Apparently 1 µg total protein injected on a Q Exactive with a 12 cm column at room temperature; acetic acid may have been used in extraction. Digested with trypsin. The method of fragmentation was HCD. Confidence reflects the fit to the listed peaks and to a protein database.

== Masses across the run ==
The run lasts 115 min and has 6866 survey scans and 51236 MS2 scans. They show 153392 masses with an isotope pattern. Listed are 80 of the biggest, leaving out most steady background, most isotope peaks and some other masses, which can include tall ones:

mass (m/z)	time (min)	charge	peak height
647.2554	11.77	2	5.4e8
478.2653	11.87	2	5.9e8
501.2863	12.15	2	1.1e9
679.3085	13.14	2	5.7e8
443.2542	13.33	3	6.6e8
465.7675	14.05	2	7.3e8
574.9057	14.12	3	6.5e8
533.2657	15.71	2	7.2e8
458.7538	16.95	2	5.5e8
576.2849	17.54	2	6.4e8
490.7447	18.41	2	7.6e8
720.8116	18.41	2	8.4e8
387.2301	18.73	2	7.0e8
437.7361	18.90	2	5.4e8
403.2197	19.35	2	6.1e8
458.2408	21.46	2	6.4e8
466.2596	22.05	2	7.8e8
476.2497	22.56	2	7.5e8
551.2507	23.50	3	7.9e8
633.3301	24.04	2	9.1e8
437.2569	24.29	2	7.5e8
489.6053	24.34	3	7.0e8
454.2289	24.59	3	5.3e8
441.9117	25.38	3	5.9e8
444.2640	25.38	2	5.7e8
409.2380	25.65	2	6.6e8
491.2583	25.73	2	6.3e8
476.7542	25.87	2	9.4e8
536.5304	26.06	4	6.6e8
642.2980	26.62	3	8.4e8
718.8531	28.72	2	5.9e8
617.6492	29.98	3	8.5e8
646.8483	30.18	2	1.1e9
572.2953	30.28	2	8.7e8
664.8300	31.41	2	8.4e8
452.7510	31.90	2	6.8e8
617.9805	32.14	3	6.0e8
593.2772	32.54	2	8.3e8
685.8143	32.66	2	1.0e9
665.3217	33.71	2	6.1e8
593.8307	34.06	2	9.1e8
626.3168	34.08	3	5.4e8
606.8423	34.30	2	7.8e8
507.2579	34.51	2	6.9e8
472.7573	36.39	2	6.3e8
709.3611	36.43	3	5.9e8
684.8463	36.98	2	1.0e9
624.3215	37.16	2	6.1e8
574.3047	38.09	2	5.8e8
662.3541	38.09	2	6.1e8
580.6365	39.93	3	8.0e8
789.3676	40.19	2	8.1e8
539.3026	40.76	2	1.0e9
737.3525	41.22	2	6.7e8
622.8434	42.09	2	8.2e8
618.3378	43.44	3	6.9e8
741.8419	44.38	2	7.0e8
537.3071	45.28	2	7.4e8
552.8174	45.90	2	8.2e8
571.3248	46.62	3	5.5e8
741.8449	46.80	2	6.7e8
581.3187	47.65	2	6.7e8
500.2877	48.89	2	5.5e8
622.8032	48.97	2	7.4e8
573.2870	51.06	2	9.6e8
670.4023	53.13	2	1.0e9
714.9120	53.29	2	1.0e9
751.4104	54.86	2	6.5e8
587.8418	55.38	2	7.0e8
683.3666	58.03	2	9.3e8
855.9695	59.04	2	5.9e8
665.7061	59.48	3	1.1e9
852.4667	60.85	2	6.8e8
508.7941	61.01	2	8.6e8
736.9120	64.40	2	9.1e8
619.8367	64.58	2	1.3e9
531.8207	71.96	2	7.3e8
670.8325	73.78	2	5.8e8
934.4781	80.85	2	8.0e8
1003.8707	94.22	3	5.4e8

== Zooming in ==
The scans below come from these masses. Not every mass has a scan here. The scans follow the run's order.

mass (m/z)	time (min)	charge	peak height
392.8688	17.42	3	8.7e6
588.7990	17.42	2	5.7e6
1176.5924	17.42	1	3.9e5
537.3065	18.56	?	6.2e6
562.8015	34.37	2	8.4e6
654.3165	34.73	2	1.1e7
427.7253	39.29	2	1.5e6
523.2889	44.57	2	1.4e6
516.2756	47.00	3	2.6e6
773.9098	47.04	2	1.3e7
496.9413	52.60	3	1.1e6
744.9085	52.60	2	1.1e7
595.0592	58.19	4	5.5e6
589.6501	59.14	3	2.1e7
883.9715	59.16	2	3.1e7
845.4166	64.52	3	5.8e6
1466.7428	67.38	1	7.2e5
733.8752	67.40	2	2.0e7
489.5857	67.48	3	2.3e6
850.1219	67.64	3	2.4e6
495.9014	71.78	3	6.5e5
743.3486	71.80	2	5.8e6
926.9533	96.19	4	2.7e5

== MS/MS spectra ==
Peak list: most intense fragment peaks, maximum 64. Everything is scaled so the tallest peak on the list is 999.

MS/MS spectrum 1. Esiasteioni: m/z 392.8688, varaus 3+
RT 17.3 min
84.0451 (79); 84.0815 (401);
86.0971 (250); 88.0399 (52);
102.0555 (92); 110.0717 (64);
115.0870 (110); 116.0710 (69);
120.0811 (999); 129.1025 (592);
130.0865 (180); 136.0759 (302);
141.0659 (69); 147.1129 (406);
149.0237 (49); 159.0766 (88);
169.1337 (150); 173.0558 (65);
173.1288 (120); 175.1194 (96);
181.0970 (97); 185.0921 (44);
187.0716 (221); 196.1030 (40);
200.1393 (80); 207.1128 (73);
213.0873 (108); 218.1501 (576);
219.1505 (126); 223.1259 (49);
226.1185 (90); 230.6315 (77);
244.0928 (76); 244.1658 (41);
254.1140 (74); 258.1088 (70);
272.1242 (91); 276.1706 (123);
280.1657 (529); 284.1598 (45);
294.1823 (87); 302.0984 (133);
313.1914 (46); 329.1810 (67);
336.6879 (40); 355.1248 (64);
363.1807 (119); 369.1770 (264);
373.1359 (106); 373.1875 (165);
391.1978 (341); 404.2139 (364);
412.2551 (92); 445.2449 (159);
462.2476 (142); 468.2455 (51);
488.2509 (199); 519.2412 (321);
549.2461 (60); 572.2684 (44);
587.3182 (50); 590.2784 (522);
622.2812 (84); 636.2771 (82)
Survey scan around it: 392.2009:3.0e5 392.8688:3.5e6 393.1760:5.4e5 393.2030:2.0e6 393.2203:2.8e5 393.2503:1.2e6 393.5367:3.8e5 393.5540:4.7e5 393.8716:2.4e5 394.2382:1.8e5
Match: FKDPVADGEAK
Estimated confidence: 0.99
Annotation: 84.0451 imm(E-H2O); 84.0815 imm(K-NH3); 88.0399 imm(D); 102.0555 imm(E); 120.0811 imm(F); 129.1025 y1-H2O; 130.0865 y1-NH3; 147.1129 y1; 159.0766 internal-AD-CO; 173.0558 internal-DG; 185.0921 internal-DP-CO; 187.0716 internal-AD; 196.1030 b3^2; 200.1393 y2-H2O; 213.0873 internal-DP; 218.1501 y2; 244.0928 internal-ADG; 258.1088 internal-GEA; 276.1706 b2; 302.0984 internal-DGE; 329.1810 y3-H2O; 373.1359 internal-ADGE; 373.1875 b3-H2O; 391.1978 b3; 404.2139 y4; 488.2509 b4; 519.2412 y5; 572.2684 y6-H2O; 587.3182 b5; 590.2784 y6

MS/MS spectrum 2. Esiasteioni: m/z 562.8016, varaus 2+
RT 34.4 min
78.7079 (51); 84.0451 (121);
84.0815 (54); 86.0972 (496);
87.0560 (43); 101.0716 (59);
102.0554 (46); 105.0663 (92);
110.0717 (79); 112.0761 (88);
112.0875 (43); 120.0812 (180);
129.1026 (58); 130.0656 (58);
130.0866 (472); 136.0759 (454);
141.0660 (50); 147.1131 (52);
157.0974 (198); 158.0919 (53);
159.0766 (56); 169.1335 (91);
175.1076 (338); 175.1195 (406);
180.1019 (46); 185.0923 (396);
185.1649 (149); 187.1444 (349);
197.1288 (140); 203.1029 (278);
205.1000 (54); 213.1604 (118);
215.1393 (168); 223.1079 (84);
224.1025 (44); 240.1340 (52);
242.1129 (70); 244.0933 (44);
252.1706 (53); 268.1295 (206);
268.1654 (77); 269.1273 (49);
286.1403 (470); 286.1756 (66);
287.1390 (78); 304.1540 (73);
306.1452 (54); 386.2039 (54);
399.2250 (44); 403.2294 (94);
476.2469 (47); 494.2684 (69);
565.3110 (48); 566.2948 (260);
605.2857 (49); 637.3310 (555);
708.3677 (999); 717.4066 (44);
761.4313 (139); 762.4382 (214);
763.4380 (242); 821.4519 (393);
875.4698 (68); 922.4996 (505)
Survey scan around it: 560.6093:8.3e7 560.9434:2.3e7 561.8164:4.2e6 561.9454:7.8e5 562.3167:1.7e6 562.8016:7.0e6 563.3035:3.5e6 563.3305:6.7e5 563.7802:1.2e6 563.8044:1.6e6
Match: TTTLAAYVER
Estimated confidence: 0.99
Annotation: 84.0451 imm(E-H2O); 86.0972 imm(L/I); 102.0554 imm(E); 112.0875 imm(R-NH3); 136.0759 imm(Y); 158.0919 y1-NH3; 175.1076 a2; 175.1195 y1; 185.0923 b2-H2O; 187.1444 internal-TL-CO; 197.1288 internal-TL-H2O; 203.1029 b2; 215.1393 internal-TL; 268.1654 internal-TLA-H2O; 286.1403 b3-H2O; 286.1756 internal-TLA; 287.1390 y2-NH3; 304.1540 b3; 306.1452 internal-AAY; 386.2039 y3-NH3; 399.2250 b4-H2O; 403.2294 y3; 566.2948 y4; 637.3310 y5; 708.3677 y6; 922.4996 y8

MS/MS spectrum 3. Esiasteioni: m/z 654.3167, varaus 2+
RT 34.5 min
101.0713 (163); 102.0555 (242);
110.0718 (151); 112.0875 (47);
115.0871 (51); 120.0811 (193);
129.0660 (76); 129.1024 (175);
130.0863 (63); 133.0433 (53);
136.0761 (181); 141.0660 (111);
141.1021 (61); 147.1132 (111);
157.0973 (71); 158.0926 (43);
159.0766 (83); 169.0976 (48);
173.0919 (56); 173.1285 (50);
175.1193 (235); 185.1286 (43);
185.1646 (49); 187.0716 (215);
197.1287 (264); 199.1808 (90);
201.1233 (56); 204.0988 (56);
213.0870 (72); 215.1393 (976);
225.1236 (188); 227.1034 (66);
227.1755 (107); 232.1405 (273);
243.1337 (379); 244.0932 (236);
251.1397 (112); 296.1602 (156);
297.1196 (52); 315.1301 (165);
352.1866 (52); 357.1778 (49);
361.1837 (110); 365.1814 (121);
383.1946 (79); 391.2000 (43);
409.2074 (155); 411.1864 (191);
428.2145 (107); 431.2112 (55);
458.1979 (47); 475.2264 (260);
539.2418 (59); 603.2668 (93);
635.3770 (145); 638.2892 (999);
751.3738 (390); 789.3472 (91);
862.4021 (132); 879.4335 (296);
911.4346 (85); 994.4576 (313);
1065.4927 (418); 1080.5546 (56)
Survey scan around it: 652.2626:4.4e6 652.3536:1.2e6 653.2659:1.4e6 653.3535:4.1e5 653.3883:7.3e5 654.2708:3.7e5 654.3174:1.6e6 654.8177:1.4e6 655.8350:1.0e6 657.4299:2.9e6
Match: ELADQIYNEGR
Estimated confidence: 0.99
Annotation: 101.0713 imm(Q); 102.0555 a1; 112.0875 imm(R-NH3); 136.0761 imm(Y); 158.0926 y1-NH3; 159.0766 internal-AD-CO; 175.1193 y1; 185.1286 internal-LA; 187.0716 internal-AD; 215.1393 a2; 225.1236 b2-H2O; 232.1405 y2; 243.1337 b2; 244.0932 internal-DQ; 296.1602 b3-H2O; 315.1301 internal-ADQ; 357.1778 internal-DQI; 361.1837 y3; 391.2000 internal-IYN; 411.1864 b4-H2O; 428.2145 internal-LADQ; 431.2112 y7-H2O^2; 458.1979 y4-NH3; 475.2264 y4; 539.2418 b5-H2O; 638.2892 y5; 751.3738 y6; 862.4021 y7-NH3; 879.4335 y7; 994.4576 y8; 1065.4927 y9

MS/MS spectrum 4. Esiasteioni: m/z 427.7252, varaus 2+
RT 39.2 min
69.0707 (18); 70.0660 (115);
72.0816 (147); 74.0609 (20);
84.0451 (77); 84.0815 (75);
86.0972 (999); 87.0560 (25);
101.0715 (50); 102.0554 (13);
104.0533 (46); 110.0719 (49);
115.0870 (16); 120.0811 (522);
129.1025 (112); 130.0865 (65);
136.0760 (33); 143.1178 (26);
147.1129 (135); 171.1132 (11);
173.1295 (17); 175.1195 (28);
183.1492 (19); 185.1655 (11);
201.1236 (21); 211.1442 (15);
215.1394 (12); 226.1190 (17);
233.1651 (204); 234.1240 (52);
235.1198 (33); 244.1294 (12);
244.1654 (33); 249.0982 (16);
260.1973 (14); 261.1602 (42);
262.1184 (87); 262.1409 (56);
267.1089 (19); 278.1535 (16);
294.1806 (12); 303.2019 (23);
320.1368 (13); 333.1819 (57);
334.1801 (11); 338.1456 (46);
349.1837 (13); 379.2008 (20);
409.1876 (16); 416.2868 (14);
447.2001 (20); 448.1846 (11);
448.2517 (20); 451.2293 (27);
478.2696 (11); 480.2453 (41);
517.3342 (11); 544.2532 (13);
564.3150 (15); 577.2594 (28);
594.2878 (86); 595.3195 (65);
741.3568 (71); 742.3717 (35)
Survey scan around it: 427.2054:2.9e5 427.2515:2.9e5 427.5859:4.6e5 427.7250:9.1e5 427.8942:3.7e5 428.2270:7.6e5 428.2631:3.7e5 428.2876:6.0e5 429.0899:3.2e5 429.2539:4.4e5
Match: LFNFADK
Estimated confidence: 0.99
Annotation: 84.0815 imm(K-NH3); 86.0972 imm(L/I); 87.0560 imm(N); 120.0811 imm(F); 129.1025 y1-H2O; 130.0865 y1-NH3; 147.1129 y1; 233.1651 a2; 234.1240 internal-FN-CO; 244.1294 y2-H2O; 261.1602 b2; 262.1184 internal-FN; 262.1409 y2; 409.1876 internal-FNF; 448.1846 internal-NFAD; 480.2453 y4; 577.2594 y5-NH3; 594.2878 y5; 741.3568 y6

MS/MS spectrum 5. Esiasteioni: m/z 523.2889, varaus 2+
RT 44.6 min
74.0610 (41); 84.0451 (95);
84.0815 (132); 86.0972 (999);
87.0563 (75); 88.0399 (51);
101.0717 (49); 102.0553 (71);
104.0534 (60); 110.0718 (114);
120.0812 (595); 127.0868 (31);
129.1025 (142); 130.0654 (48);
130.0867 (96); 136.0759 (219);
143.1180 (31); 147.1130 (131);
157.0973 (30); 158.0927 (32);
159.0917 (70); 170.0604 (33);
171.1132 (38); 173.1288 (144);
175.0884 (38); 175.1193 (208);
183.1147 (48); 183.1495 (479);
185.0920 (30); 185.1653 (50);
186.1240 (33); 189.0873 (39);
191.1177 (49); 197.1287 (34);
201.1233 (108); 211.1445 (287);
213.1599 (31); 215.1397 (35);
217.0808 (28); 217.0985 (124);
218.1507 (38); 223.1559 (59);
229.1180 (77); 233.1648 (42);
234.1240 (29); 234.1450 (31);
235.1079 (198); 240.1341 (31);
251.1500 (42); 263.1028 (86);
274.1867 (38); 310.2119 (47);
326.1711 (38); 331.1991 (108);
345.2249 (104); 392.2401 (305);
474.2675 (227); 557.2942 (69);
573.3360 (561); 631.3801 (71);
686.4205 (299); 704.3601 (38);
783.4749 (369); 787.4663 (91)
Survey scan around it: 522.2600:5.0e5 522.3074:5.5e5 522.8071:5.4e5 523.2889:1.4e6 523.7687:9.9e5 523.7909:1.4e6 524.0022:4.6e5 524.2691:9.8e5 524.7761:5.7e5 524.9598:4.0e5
Match: FDPLVEAVR
Estimated confidence: 0.99
Annotation: 84.0451 imm(E-H2O); 86.0972 imm(L/I); 88.0399 imm(D); 102.0553 imm(E); 120.0812 imm(F); 143.1180 internal-AV-CO; 158.0927 y1-NH3; 171.1132 internal-AV; 175.1193 y1; 183.1495 internal-PL-CO; 185.1653 internal-LV-CO; 201.1233 internal-VE-CO; 211.1445 internal-PL; 213.1599 internal-LV; 229.1180 internal-VE; 235.1079 a2; 263.1028 b2; 274.1867 y2; 310.2119 internal-PLV; 326.1711 internal-DPL; 345.2249 y3; 392.2401 y7^2; 474.2675 y4; 573.3360 y5; 686.4205 y6; 783.4749 y7

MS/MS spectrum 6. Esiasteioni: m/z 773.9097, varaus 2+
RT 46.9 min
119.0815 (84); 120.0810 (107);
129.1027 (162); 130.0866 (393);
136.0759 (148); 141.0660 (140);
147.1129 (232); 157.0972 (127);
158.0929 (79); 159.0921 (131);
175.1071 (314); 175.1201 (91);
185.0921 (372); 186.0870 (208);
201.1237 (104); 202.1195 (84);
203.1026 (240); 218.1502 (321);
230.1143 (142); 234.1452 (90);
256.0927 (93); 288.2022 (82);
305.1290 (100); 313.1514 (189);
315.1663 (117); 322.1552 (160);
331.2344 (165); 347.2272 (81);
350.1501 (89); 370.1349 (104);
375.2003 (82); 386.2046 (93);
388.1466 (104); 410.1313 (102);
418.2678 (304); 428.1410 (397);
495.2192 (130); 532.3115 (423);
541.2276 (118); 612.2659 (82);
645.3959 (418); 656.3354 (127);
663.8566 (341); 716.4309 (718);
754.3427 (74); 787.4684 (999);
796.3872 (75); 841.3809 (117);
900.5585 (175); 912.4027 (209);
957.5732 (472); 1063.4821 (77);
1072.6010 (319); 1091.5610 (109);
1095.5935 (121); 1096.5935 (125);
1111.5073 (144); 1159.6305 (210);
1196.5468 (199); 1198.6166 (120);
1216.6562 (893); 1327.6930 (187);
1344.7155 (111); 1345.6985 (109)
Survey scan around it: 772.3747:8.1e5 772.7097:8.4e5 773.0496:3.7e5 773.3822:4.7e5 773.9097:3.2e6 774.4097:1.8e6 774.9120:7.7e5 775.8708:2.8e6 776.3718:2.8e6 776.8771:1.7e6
Match: TTQGSDGLAALNSLAK
Estimated confidence: 0.99
Annotation: 129.1027 y1-H2O; 130.0866 y1-NH3; 147.1129 y1; 158.0929 internal-QG-CO; 175.1071 a2; 185.0921 b2-H2O; 186.0870 internal-QG; 201.1237 y2-NH3; 202.1195 internal-TQ-CO; 203.1026 b2; 218.1502 y2; 230.1143 internal-TQ; 313.1514 b3-H2O; 315.1663 internal-LNS; 331.2344 y3; 386.2046 internal-ALNS; 388.1466 internal-QGSD; 418.2678 y4; 532.3115 y5; 645.3959 y6; 663.8566 y14-H2O^2; 716.4309 y7; 787.4684 y8; 900.5585 y9; 957.5732 y10; 1072.6010 y11; 1159.6305 y12; 1216.6562 y13; 1327.6930 y14-NH3; 1344.7155 y14

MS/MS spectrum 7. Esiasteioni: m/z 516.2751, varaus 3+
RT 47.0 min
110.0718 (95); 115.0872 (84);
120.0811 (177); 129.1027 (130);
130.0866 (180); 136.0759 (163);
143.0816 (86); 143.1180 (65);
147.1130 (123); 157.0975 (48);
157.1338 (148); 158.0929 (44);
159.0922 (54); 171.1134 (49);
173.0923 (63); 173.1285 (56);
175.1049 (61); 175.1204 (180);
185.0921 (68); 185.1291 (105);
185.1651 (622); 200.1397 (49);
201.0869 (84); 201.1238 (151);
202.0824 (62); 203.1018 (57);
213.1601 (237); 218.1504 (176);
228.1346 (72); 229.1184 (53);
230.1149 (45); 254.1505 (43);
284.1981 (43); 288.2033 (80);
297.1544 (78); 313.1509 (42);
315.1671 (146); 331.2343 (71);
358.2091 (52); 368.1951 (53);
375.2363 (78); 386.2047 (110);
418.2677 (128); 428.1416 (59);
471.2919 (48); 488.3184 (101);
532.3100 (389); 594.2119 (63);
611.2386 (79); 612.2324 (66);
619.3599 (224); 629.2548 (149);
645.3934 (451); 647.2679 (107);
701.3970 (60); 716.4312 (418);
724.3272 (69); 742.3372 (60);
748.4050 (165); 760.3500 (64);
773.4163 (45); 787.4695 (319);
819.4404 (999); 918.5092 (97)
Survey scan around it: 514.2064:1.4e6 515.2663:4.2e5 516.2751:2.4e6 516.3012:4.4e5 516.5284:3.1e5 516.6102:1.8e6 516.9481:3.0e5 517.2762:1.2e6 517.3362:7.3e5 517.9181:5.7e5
Same neutral mass as scan 6, at another charge and at about the same time. The peaks in common include scan 6's y1, y2, y3, y4, y5, y6, y7 and y8.
Match: TTQGSDGLAALNSLAK
Estimated confidence: 0.99
Annotation: 129.1027 y1-H2O; 130.0866 y1-NH3; 147.1130 y1; 185.0921 b2-H2O; 200.1397 y2-H2O; 201.1238 y2-NH3; 203.1018 b2; 218.1504 y2; 297.1544 internal-LNS-H2O; 313.1509 b3-H2O; 315.1671 internal-LNS; 331.2343 y3; 386.2047 internal-ALNS; 418.2677 y4; 532.3100 y5; 629.2548 b7-H2O; 645.3934 y6; 647.2679 b7; 716.4312 y7; 742.3372 b8-H2O; 760.3500 b8; 787.4695 y8

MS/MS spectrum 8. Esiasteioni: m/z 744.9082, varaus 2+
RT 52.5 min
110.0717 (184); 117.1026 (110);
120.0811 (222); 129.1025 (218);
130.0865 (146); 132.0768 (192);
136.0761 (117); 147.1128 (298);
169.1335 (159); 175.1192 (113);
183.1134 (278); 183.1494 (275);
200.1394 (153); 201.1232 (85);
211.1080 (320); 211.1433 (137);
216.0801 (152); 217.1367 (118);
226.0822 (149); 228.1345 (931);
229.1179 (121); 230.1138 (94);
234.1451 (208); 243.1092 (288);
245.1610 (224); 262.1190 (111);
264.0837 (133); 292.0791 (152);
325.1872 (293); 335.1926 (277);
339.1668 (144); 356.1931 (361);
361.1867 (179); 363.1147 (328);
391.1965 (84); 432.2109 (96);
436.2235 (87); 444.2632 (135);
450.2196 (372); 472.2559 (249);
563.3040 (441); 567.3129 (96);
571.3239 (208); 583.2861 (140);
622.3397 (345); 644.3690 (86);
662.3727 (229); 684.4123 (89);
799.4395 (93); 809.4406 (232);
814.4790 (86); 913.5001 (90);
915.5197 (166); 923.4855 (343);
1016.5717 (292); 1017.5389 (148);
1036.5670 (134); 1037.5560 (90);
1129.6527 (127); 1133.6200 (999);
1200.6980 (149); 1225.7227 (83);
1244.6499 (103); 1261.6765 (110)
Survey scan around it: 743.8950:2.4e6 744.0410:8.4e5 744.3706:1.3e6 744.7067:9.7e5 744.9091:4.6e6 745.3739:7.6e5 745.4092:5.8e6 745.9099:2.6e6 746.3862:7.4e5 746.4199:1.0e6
Match: LNQPINFVIDTSK
Estimated confidence: 0.99
Annotation: 120.0811 imm(F); 129.1025 y1-H2O; 130.0865 y1-NH3; 147.1128 y1; 183.1494 internal-PI-CO; 200.1394 a2; 201.1232 internal-ID-CO; 211.1080 b2-NH3; 211.1433 internal-PI; 228.1345 b2; 229.1179 internal-ID; 234.1451 y2; 243.1092 internal-NQ; 262.1190 internal-NF; 325.1872 internal-PIN; 335.1926 y3; 339.1668 b3-NH3; 356.1931 b3; 361.1867 internal-NFV; 432.2109 y4-H2O; 436.2235 b4-NH3; 450.2196 y4; 472.2559 internal-PINF; 563.3040 y5; 567.3129 y10^2; 571.3239 internal-PINFV; 622.3397 y11-H2O^2; 662.3727 y6; 684.4123 internal-PINFVI; 809.4406 y7; 923.4855 y8; 1036.5670 y9; 1133.6200 y10; 1244.6499 y11-NH3; 1261.6765 y11

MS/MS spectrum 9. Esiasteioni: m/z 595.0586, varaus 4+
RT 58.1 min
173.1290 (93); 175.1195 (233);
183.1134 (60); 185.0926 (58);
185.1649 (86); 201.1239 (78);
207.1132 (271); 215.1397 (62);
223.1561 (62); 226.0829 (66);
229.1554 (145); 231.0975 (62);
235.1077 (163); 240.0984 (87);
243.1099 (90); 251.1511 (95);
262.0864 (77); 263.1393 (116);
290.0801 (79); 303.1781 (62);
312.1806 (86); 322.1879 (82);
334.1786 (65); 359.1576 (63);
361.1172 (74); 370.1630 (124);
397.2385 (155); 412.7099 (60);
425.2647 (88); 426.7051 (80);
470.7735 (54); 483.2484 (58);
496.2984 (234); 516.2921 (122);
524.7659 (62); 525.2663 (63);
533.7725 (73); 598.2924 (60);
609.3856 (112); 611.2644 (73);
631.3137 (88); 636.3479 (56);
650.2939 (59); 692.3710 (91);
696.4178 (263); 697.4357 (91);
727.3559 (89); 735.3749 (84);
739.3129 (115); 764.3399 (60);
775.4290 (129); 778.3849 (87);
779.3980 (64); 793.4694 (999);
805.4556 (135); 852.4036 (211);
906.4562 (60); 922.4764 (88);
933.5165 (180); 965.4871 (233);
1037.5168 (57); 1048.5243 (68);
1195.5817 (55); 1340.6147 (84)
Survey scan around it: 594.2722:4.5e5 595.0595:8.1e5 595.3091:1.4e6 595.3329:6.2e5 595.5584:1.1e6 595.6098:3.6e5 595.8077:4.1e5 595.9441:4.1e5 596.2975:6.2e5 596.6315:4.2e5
Match: C[Carbamidomethyl]EALHQLLTEQNFPSIAIHR
Estimated confidence: 0.99
Annotation: 173.1290 internal-SI-CO; 175.1195 y1; 183.1134 internal-SI-H2O; 185.0926 internal-PS; 201.1239 internal-SI; 215.1397 internal-LT; 223.1561 internal-LH-CO; 231.0975 internal-TE; 243.1099 internal-QN; 251.1511 internal-LH; 262.0864 a2; 290.0801 b2; 312.1806 y2; 322.1879 internal-ALH; 359.1576 internal-TEQ; 361.1172 b3; 370.1630 b6^2; 397.2385 y7^2; 425.2647 y3; 426.7051 b7^2; 470.7735 y8^2; 483.2484 b8^2; 496.2984 y4; 524.7659 b9-H2O^2; 525.2663 b9-NH3^2; 533.7725 b9^2; 598.2924 b10^2; 609.3856 y5; 611.2644 b5; 696.4178 y6; 739.3129 b6; 793.4694 y7; 852.4036 b7; 965.4871 b8; 1048.5243 b9-H2O; 1195.5817 b10

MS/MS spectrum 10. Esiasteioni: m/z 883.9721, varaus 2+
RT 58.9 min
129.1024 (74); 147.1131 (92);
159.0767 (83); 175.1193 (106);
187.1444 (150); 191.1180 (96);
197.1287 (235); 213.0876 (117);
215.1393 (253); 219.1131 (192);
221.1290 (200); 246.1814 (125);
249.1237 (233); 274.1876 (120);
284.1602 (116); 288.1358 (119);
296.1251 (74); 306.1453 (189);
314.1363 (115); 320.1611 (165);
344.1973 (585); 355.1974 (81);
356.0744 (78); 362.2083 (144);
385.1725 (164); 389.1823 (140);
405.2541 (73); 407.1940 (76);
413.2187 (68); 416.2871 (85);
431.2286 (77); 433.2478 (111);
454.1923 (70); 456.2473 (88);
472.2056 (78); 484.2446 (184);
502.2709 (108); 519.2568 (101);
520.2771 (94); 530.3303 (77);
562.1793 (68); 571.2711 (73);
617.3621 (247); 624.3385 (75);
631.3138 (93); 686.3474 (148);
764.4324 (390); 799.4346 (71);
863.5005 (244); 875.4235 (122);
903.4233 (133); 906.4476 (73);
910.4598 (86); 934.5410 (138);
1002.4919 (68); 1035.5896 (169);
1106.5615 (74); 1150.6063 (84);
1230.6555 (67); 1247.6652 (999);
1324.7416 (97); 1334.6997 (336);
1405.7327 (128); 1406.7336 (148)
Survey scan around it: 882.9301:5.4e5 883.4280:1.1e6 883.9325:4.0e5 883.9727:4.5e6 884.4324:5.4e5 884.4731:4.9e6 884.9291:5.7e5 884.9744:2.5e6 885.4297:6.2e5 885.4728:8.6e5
Match: LTFASPDTAVFSNAVVK
Estimated confidence: 0.99
Annotation: 129.1024 y1-H2O; 147.1131 y1; 159.0767 internal-AS; 187.1444 a2; 191.1180 internal-FA-CO; 197.1287 b2-H2O; 213.0876 internal-PD; 215.1393 b2; 219.1131 internal-FA; 221.1290 internal-TF-CO; 246.1814 y2; 249.1237 internal-TF; 288.1358 internal-FAS-H2O; 296.1251 internal-PDT-H2O; 306.1453 internal-FAS; 314.1363 internal-PDT; 320.1611 internal-TFA; 344.1973 b3-H2O; 362.2083 b3; 385.1725 internal-PDTA; 407.1940 internal-TFAS; 416.2871 y4; 433.2478 b4; 484.2446 internal-PDTAV; 502.2709 b5-H2O; 520.2771 b5; 530.3303 y5; 617.3621 y6; 624.3385 y12^2; 631.3138 internal-PDTAVF; 764.4324 y7; 863.5005 y8; 934.5410 y9; 1035.5896 y10; 1150.6063 y11; 1247.6652 y12; 1334.6997 y13; 1405.7327 y14; 1406.7336 y14 iso1

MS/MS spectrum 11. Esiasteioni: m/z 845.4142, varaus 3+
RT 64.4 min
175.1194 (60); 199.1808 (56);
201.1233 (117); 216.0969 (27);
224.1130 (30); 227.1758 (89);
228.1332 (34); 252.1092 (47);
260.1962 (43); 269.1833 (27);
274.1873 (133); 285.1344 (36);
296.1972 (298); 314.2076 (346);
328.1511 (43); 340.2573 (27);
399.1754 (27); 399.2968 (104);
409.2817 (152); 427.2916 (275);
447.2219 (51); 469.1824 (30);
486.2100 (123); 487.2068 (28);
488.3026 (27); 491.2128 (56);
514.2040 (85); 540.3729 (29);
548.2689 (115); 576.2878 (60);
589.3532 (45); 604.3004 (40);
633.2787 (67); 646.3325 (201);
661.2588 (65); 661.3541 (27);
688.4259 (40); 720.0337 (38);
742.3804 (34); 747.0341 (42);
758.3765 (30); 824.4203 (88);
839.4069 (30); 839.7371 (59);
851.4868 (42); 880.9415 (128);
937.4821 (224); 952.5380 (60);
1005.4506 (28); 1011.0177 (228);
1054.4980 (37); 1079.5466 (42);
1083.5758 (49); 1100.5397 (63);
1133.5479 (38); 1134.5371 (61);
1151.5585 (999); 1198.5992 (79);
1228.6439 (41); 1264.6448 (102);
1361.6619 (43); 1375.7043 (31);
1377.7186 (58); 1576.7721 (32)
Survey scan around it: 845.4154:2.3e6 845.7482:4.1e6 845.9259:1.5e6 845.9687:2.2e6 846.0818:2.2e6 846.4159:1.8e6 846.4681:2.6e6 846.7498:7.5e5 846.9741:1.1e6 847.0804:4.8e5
Match: FDNHFINYLNRPEIDGWEVR
Estimated confidence: 0.90
Annotation: 175.1194 y1; 274.1873 y2; 399.1754 internal-NHF; 486.2100 a4; 514.2040 b4; 646.3325 y5; 720.0337 y17^3; 742.3804 y12^2; 839.4069 parent-H2O^3; 839.7371 parent-NH3^3; 880.9415 y14^2; 937.4821 y15^2; 1011.0177 y16^2; 1079.5466 y17^2; 1100.5397 y9
Probably mixed in: IGGTYDMTYVTLDIK (2+, m/z 845.43): 228.1332 b3; 260.1962 y2; 589.3532 y5; 688.4259 y6; 851.4868 y7; 952.5380 y8; 1083.5758 y9; 1198.5992 y10; 1361.6619 y11

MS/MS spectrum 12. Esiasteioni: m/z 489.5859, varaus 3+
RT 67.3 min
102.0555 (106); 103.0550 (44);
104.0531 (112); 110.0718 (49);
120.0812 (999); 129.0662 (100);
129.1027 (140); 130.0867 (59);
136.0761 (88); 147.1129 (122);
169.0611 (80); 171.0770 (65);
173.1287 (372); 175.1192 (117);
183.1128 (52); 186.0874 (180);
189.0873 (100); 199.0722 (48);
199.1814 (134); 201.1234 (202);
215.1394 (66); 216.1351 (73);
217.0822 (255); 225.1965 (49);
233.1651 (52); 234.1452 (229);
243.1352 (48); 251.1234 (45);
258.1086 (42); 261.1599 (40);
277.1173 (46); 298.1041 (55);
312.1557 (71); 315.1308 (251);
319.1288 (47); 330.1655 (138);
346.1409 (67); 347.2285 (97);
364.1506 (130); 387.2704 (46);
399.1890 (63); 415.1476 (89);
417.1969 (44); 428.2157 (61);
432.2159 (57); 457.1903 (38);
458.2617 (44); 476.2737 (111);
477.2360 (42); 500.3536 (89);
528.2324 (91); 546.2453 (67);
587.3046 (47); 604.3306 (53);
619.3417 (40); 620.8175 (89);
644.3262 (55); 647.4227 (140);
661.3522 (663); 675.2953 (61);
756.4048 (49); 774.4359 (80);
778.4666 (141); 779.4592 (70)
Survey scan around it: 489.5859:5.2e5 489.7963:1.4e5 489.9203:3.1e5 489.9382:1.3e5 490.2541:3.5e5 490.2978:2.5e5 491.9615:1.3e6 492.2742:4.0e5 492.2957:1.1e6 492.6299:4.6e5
Match: TDLSEFLGQELSK
Estimated confidence: 0.99
Annotation: 102.0555 imm(E); 120.0812 imm(F); 129.1027 y1-H2O; 130.0867 y1-NH3; 147.1129 y1; 186.0874 internal-GQ; 189.0873 a2; 199.0722 b2-H2O; 215.1394 internal-EL-CO; 216.1351 y2-H2O; 217.0822 b2; 233.1651 internal-FL-CO; 234.1452 y2; 243.1352 internal-EL; 258.1086 internal-QE; 261.1599 internal-FL; 277.1173 internal-EF; 312.1557 b3-H2O; 315.1308 internal-GQE; 330.1655 b3; 346.1409 internal-SEF-H2O; 347.2285 y3; 364.1506 internal-SEF; 399.1890 b4-H2O; 417.1969 b4; 428.2157 internal-LGQE; 458.2617 y4-H2O; 476.2737 y4; 477.2360 internal-LSEF; 528.2324 b5-H2O; 546.2453 b5; 587.3046 y5-NH3; 604.3306 y5; 644.3262 y6-NH3; 661.3522 y6; 675.2953 b6-H2O; 774.4359 y7
Probably mixed in: SLMFLVLR (2+, m/z 489.80): 175.1192 y1; 201.1234 b2; 387.2704 y3; 500.3536 y4; 647.4227 y5; 778.4666 y6

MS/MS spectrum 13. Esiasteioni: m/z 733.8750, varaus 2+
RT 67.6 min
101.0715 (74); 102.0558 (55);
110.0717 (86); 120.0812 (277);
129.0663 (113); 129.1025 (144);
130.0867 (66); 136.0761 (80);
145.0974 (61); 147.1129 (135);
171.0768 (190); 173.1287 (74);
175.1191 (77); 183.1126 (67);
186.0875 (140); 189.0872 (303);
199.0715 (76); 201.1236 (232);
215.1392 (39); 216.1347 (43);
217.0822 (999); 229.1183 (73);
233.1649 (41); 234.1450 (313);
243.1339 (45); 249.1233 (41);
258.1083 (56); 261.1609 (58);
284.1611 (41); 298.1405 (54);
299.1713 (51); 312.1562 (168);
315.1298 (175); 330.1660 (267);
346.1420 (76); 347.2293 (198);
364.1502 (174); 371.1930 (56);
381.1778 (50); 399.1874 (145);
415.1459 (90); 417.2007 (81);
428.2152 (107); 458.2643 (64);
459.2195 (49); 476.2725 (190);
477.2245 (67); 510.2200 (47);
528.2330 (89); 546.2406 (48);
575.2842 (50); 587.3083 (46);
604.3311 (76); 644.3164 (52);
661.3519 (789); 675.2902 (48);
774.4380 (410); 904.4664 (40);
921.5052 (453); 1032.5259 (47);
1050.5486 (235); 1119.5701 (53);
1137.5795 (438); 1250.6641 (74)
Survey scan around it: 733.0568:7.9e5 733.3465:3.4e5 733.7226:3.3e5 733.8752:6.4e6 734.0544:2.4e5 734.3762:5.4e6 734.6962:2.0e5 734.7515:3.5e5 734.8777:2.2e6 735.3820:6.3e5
Same neutral mass as scan 12, at another charge and at about the same time. Shared peaks include scan 12's b5, y1, y2, y3, y4, y5, y6 and y7.
Match: TDLSEFLGQELSK
Estimated confidence: 0.99
Annotation: 101.0715 imm(Q); 102.0558 imm(E); 120.0812 imm(F); 129.1025 y1-H2O; 130.0867 y1-NH3; 147.1129 y1; 173.1287 internal-LS-CO; 183.1126 internal-LS-H2O; 186.0875 internal-GQ; 189.0872 a2; 199.0715 b2-H2O; 201.1236 internal-LS; 215.1392 internal-EL-CO; 216.1347 y2-H2O; 217.0822 b2; 229.1183 internal-DL; 233.1649 internal-FL-CO; 234.1450 y2; 243.1339 internal-EL; 258.1083 internal-QE; 261.1609 internal-FL; 299.1713 internal-LGQ; 312.1562 b3-H2O; 315.1298 internal-GQE; 330.1660 b3; 346.1420 internal-SEF-H2O; 347.2293 y3; 364.1502 internal-SEF; 371.1930 internal-QEL; 399.1874 b4-H2O; 417.2007 b4; 428.2152 internal-LGQE; 458.2643 y4-H2O; 476.2725 y4; 528.2330 b5-H2O; 546.2406 b5; 587.3083 y5-NH3; 604.3311 y5; 661.3519 y6; 774.4380 y7; 921.5052 y8; 1050.5486 y9; 1119.5701 y10-H2O; 1137.5795 y10; 1250.6641 y11

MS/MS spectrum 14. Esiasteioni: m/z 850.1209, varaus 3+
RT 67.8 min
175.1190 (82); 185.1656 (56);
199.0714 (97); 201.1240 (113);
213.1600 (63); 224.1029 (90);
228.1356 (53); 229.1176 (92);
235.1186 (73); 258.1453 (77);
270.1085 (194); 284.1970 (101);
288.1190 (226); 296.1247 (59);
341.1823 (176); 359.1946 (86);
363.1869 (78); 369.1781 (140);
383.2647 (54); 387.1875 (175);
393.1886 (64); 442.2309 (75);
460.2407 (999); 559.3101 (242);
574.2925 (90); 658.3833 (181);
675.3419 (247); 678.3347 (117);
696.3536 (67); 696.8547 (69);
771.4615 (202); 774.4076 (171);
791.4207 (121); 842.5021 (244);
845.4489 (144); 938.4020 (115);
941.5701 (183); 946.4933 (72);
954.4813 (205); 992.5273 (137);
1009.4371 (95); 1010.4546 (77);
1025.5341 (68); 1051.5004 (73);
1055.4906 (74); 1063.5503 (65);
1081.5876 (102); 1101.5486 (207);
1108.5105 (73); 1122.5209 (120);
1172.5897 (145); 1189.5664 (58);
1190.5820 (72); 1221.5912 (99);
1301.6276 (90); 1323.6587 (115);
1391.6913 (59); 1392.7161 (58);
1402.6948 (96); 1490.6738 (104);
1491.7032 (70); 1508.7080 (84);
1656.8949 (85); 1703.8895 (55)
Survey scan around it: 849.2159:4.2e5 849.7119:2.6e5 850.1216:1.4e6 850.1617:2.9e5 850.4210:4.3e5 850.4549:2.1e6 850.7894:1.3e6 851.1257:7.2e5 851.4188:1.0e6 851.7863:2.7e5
Match: ESAVIASPHPDFGEAVVAIVVPSEK
Estimated confidence: 0.90
Annotation: 185.1656 internal-VI-CO; 199.0714 b2-H2O; 213.1600 internal-VI; 235.1186 internal-PH; 258.1453 y2-H2O; 270.1085 b3-H2O; 284.1970 internal-AVI; 288.1190 b3; 359.1946 a4; 363.1869 y3; 369.1781 b4-H2O; 383.2647 internal-VVAI; 387.1875 b4; 393.1886 internal-ASPH; 442.2309 y4-H2O; 460.2407 y4; 559.3101 y5; 658.3833 y6; 771.4615 y7; 842.5021 y8; 941.5701 y9; 1081.5876 y21^2; 1490.6738 b15-H2O; 1508.7080 b15; 1656.8949 y16

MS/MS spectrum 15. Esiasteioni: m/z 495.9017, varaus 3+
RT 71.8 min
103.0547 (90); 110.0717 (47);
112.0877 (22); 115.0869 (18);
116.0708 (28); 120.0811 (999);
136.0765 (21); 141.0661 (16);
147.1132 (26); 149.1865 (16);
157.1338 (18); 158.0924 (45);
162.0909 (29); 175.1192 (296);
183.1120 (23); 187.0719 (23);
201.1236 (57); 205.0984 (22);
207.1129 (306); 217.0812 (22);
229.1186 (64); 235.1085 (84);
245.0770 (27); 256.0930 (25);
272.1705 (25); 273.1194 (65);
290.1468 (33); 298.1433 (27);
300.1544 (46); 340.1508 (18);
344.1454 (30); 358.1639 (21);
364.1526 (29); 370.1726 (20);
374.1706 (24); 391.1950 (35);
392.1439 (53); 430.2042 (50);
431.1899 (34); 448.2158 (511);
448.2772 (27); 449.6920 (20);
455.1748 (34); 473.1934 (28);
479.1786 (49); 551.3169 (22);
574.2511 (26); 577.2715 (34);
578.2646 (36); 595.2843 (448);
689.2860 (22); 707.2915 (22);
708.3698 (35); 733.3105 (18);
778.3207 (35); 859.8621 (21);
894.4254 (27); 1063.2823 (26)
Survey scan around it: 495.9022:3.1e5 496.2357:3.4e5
Match: SFEDLDALFGTDR
Estimated confidence: 0.99
Annotation: 112.0877 imm(R-NH3); 120.0811 imm(F); 158.0924 y1-NH3; 175.1192 y1; 187.0719 internal-DA; 201.1236 internal-DL-CO; 205.0984 internal-FG; 207.1129 a2; 217.0812 internal-TD; 229.1186 internal-DL; 235.1085 b2; 245.0770 internal-ED; 273.1194 y2-NH3; 290.1468 y2; 298.1433 y5^2; 300.1544 internal-LDA; 340.1508 internal-EDL-H2O; 344.1454 internal-DLD; 358.1639 internal-EDL; 364.1526 b3; 374.1706 y3-NH3; 391.1950 y3; 392.1439 internal-FED; 430.2042 y4-H2O; 431.1899 y4-NH3; 448.2158 y4; 479.1786 b4; 574.2511 b5-H2O; 577.2715 y5-H2O; 578.2646 y5-NH3; 595.2843 y5; 689.2860 b6-H2O; 707.2915 b6; 708.3698 y6; 778.3207 b7; 894.4254 y8

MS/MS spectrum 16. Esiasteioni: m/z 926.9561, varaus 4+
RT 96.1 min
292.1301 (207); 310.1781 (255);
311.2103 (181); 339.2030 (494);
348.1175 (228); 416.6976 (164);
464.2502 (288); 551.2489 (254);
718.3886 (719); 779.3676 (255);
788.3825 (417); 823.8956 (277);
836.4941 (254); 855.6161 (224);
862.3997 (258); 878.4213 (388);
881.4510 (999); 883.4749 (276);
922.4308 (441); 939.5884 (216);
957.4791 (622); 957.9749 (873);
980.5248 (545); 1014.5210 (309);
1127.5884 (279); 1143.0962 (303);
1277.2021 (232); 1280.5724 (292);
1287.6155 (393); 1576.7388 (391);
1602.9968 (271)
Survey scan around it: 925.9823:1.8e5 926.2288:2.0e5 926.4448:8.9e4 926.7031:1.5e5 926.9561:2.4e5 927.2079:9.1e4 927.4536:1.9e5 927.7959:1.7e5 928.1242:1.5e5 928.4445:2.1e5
Match: no peptide assigned

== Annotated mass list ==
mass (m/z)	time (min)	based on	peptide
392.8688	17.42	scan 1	FKDPVADGEAK
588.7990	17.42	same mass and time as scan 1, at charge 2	FKDPVADGEAK
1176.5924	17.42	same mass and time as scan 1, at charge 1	FKDPVADGEAK
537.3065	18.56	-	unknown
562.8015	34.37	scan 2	TTTLAAYVER
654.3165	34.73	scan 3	ELADQIYNEGR
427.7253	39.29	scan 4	LFNFADK
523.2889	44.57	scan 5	FDPLVEAVR
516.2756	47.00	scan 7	TTQGSDGLAALNSLAK
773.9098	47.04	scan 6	TTQGSDGLAALNSLAK
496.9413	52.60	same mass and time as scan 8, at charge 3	LNQPINFVIDTSK
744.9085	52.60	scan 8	LNQPINFVIDTSK
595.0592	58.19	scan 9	C[Carbamidomethyl]EALHQLLTEQNFPSIAIHR
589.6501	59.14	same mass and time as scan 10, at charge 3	LTFASPDTAVFSNAVVK
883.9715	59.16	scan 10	LTFASPDTAVFSNAVVK
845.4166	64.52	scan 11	FDNHFINYLNRPEIDGWEVR
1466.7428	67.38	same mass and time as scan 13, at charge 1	TDLSEFLGQELSK
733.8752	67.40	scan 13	TDLSEFLGQELSK
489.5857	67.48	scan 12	TDLSEFLGQELSK
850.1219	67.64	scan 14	ESAVIASPHPDFGEAVVAIVVPSEK
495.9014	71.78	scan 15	SFEDLDALFGTDR
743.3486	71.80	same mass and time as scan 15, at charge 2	SFEDLDALFGTDR
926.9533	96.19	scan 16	unknown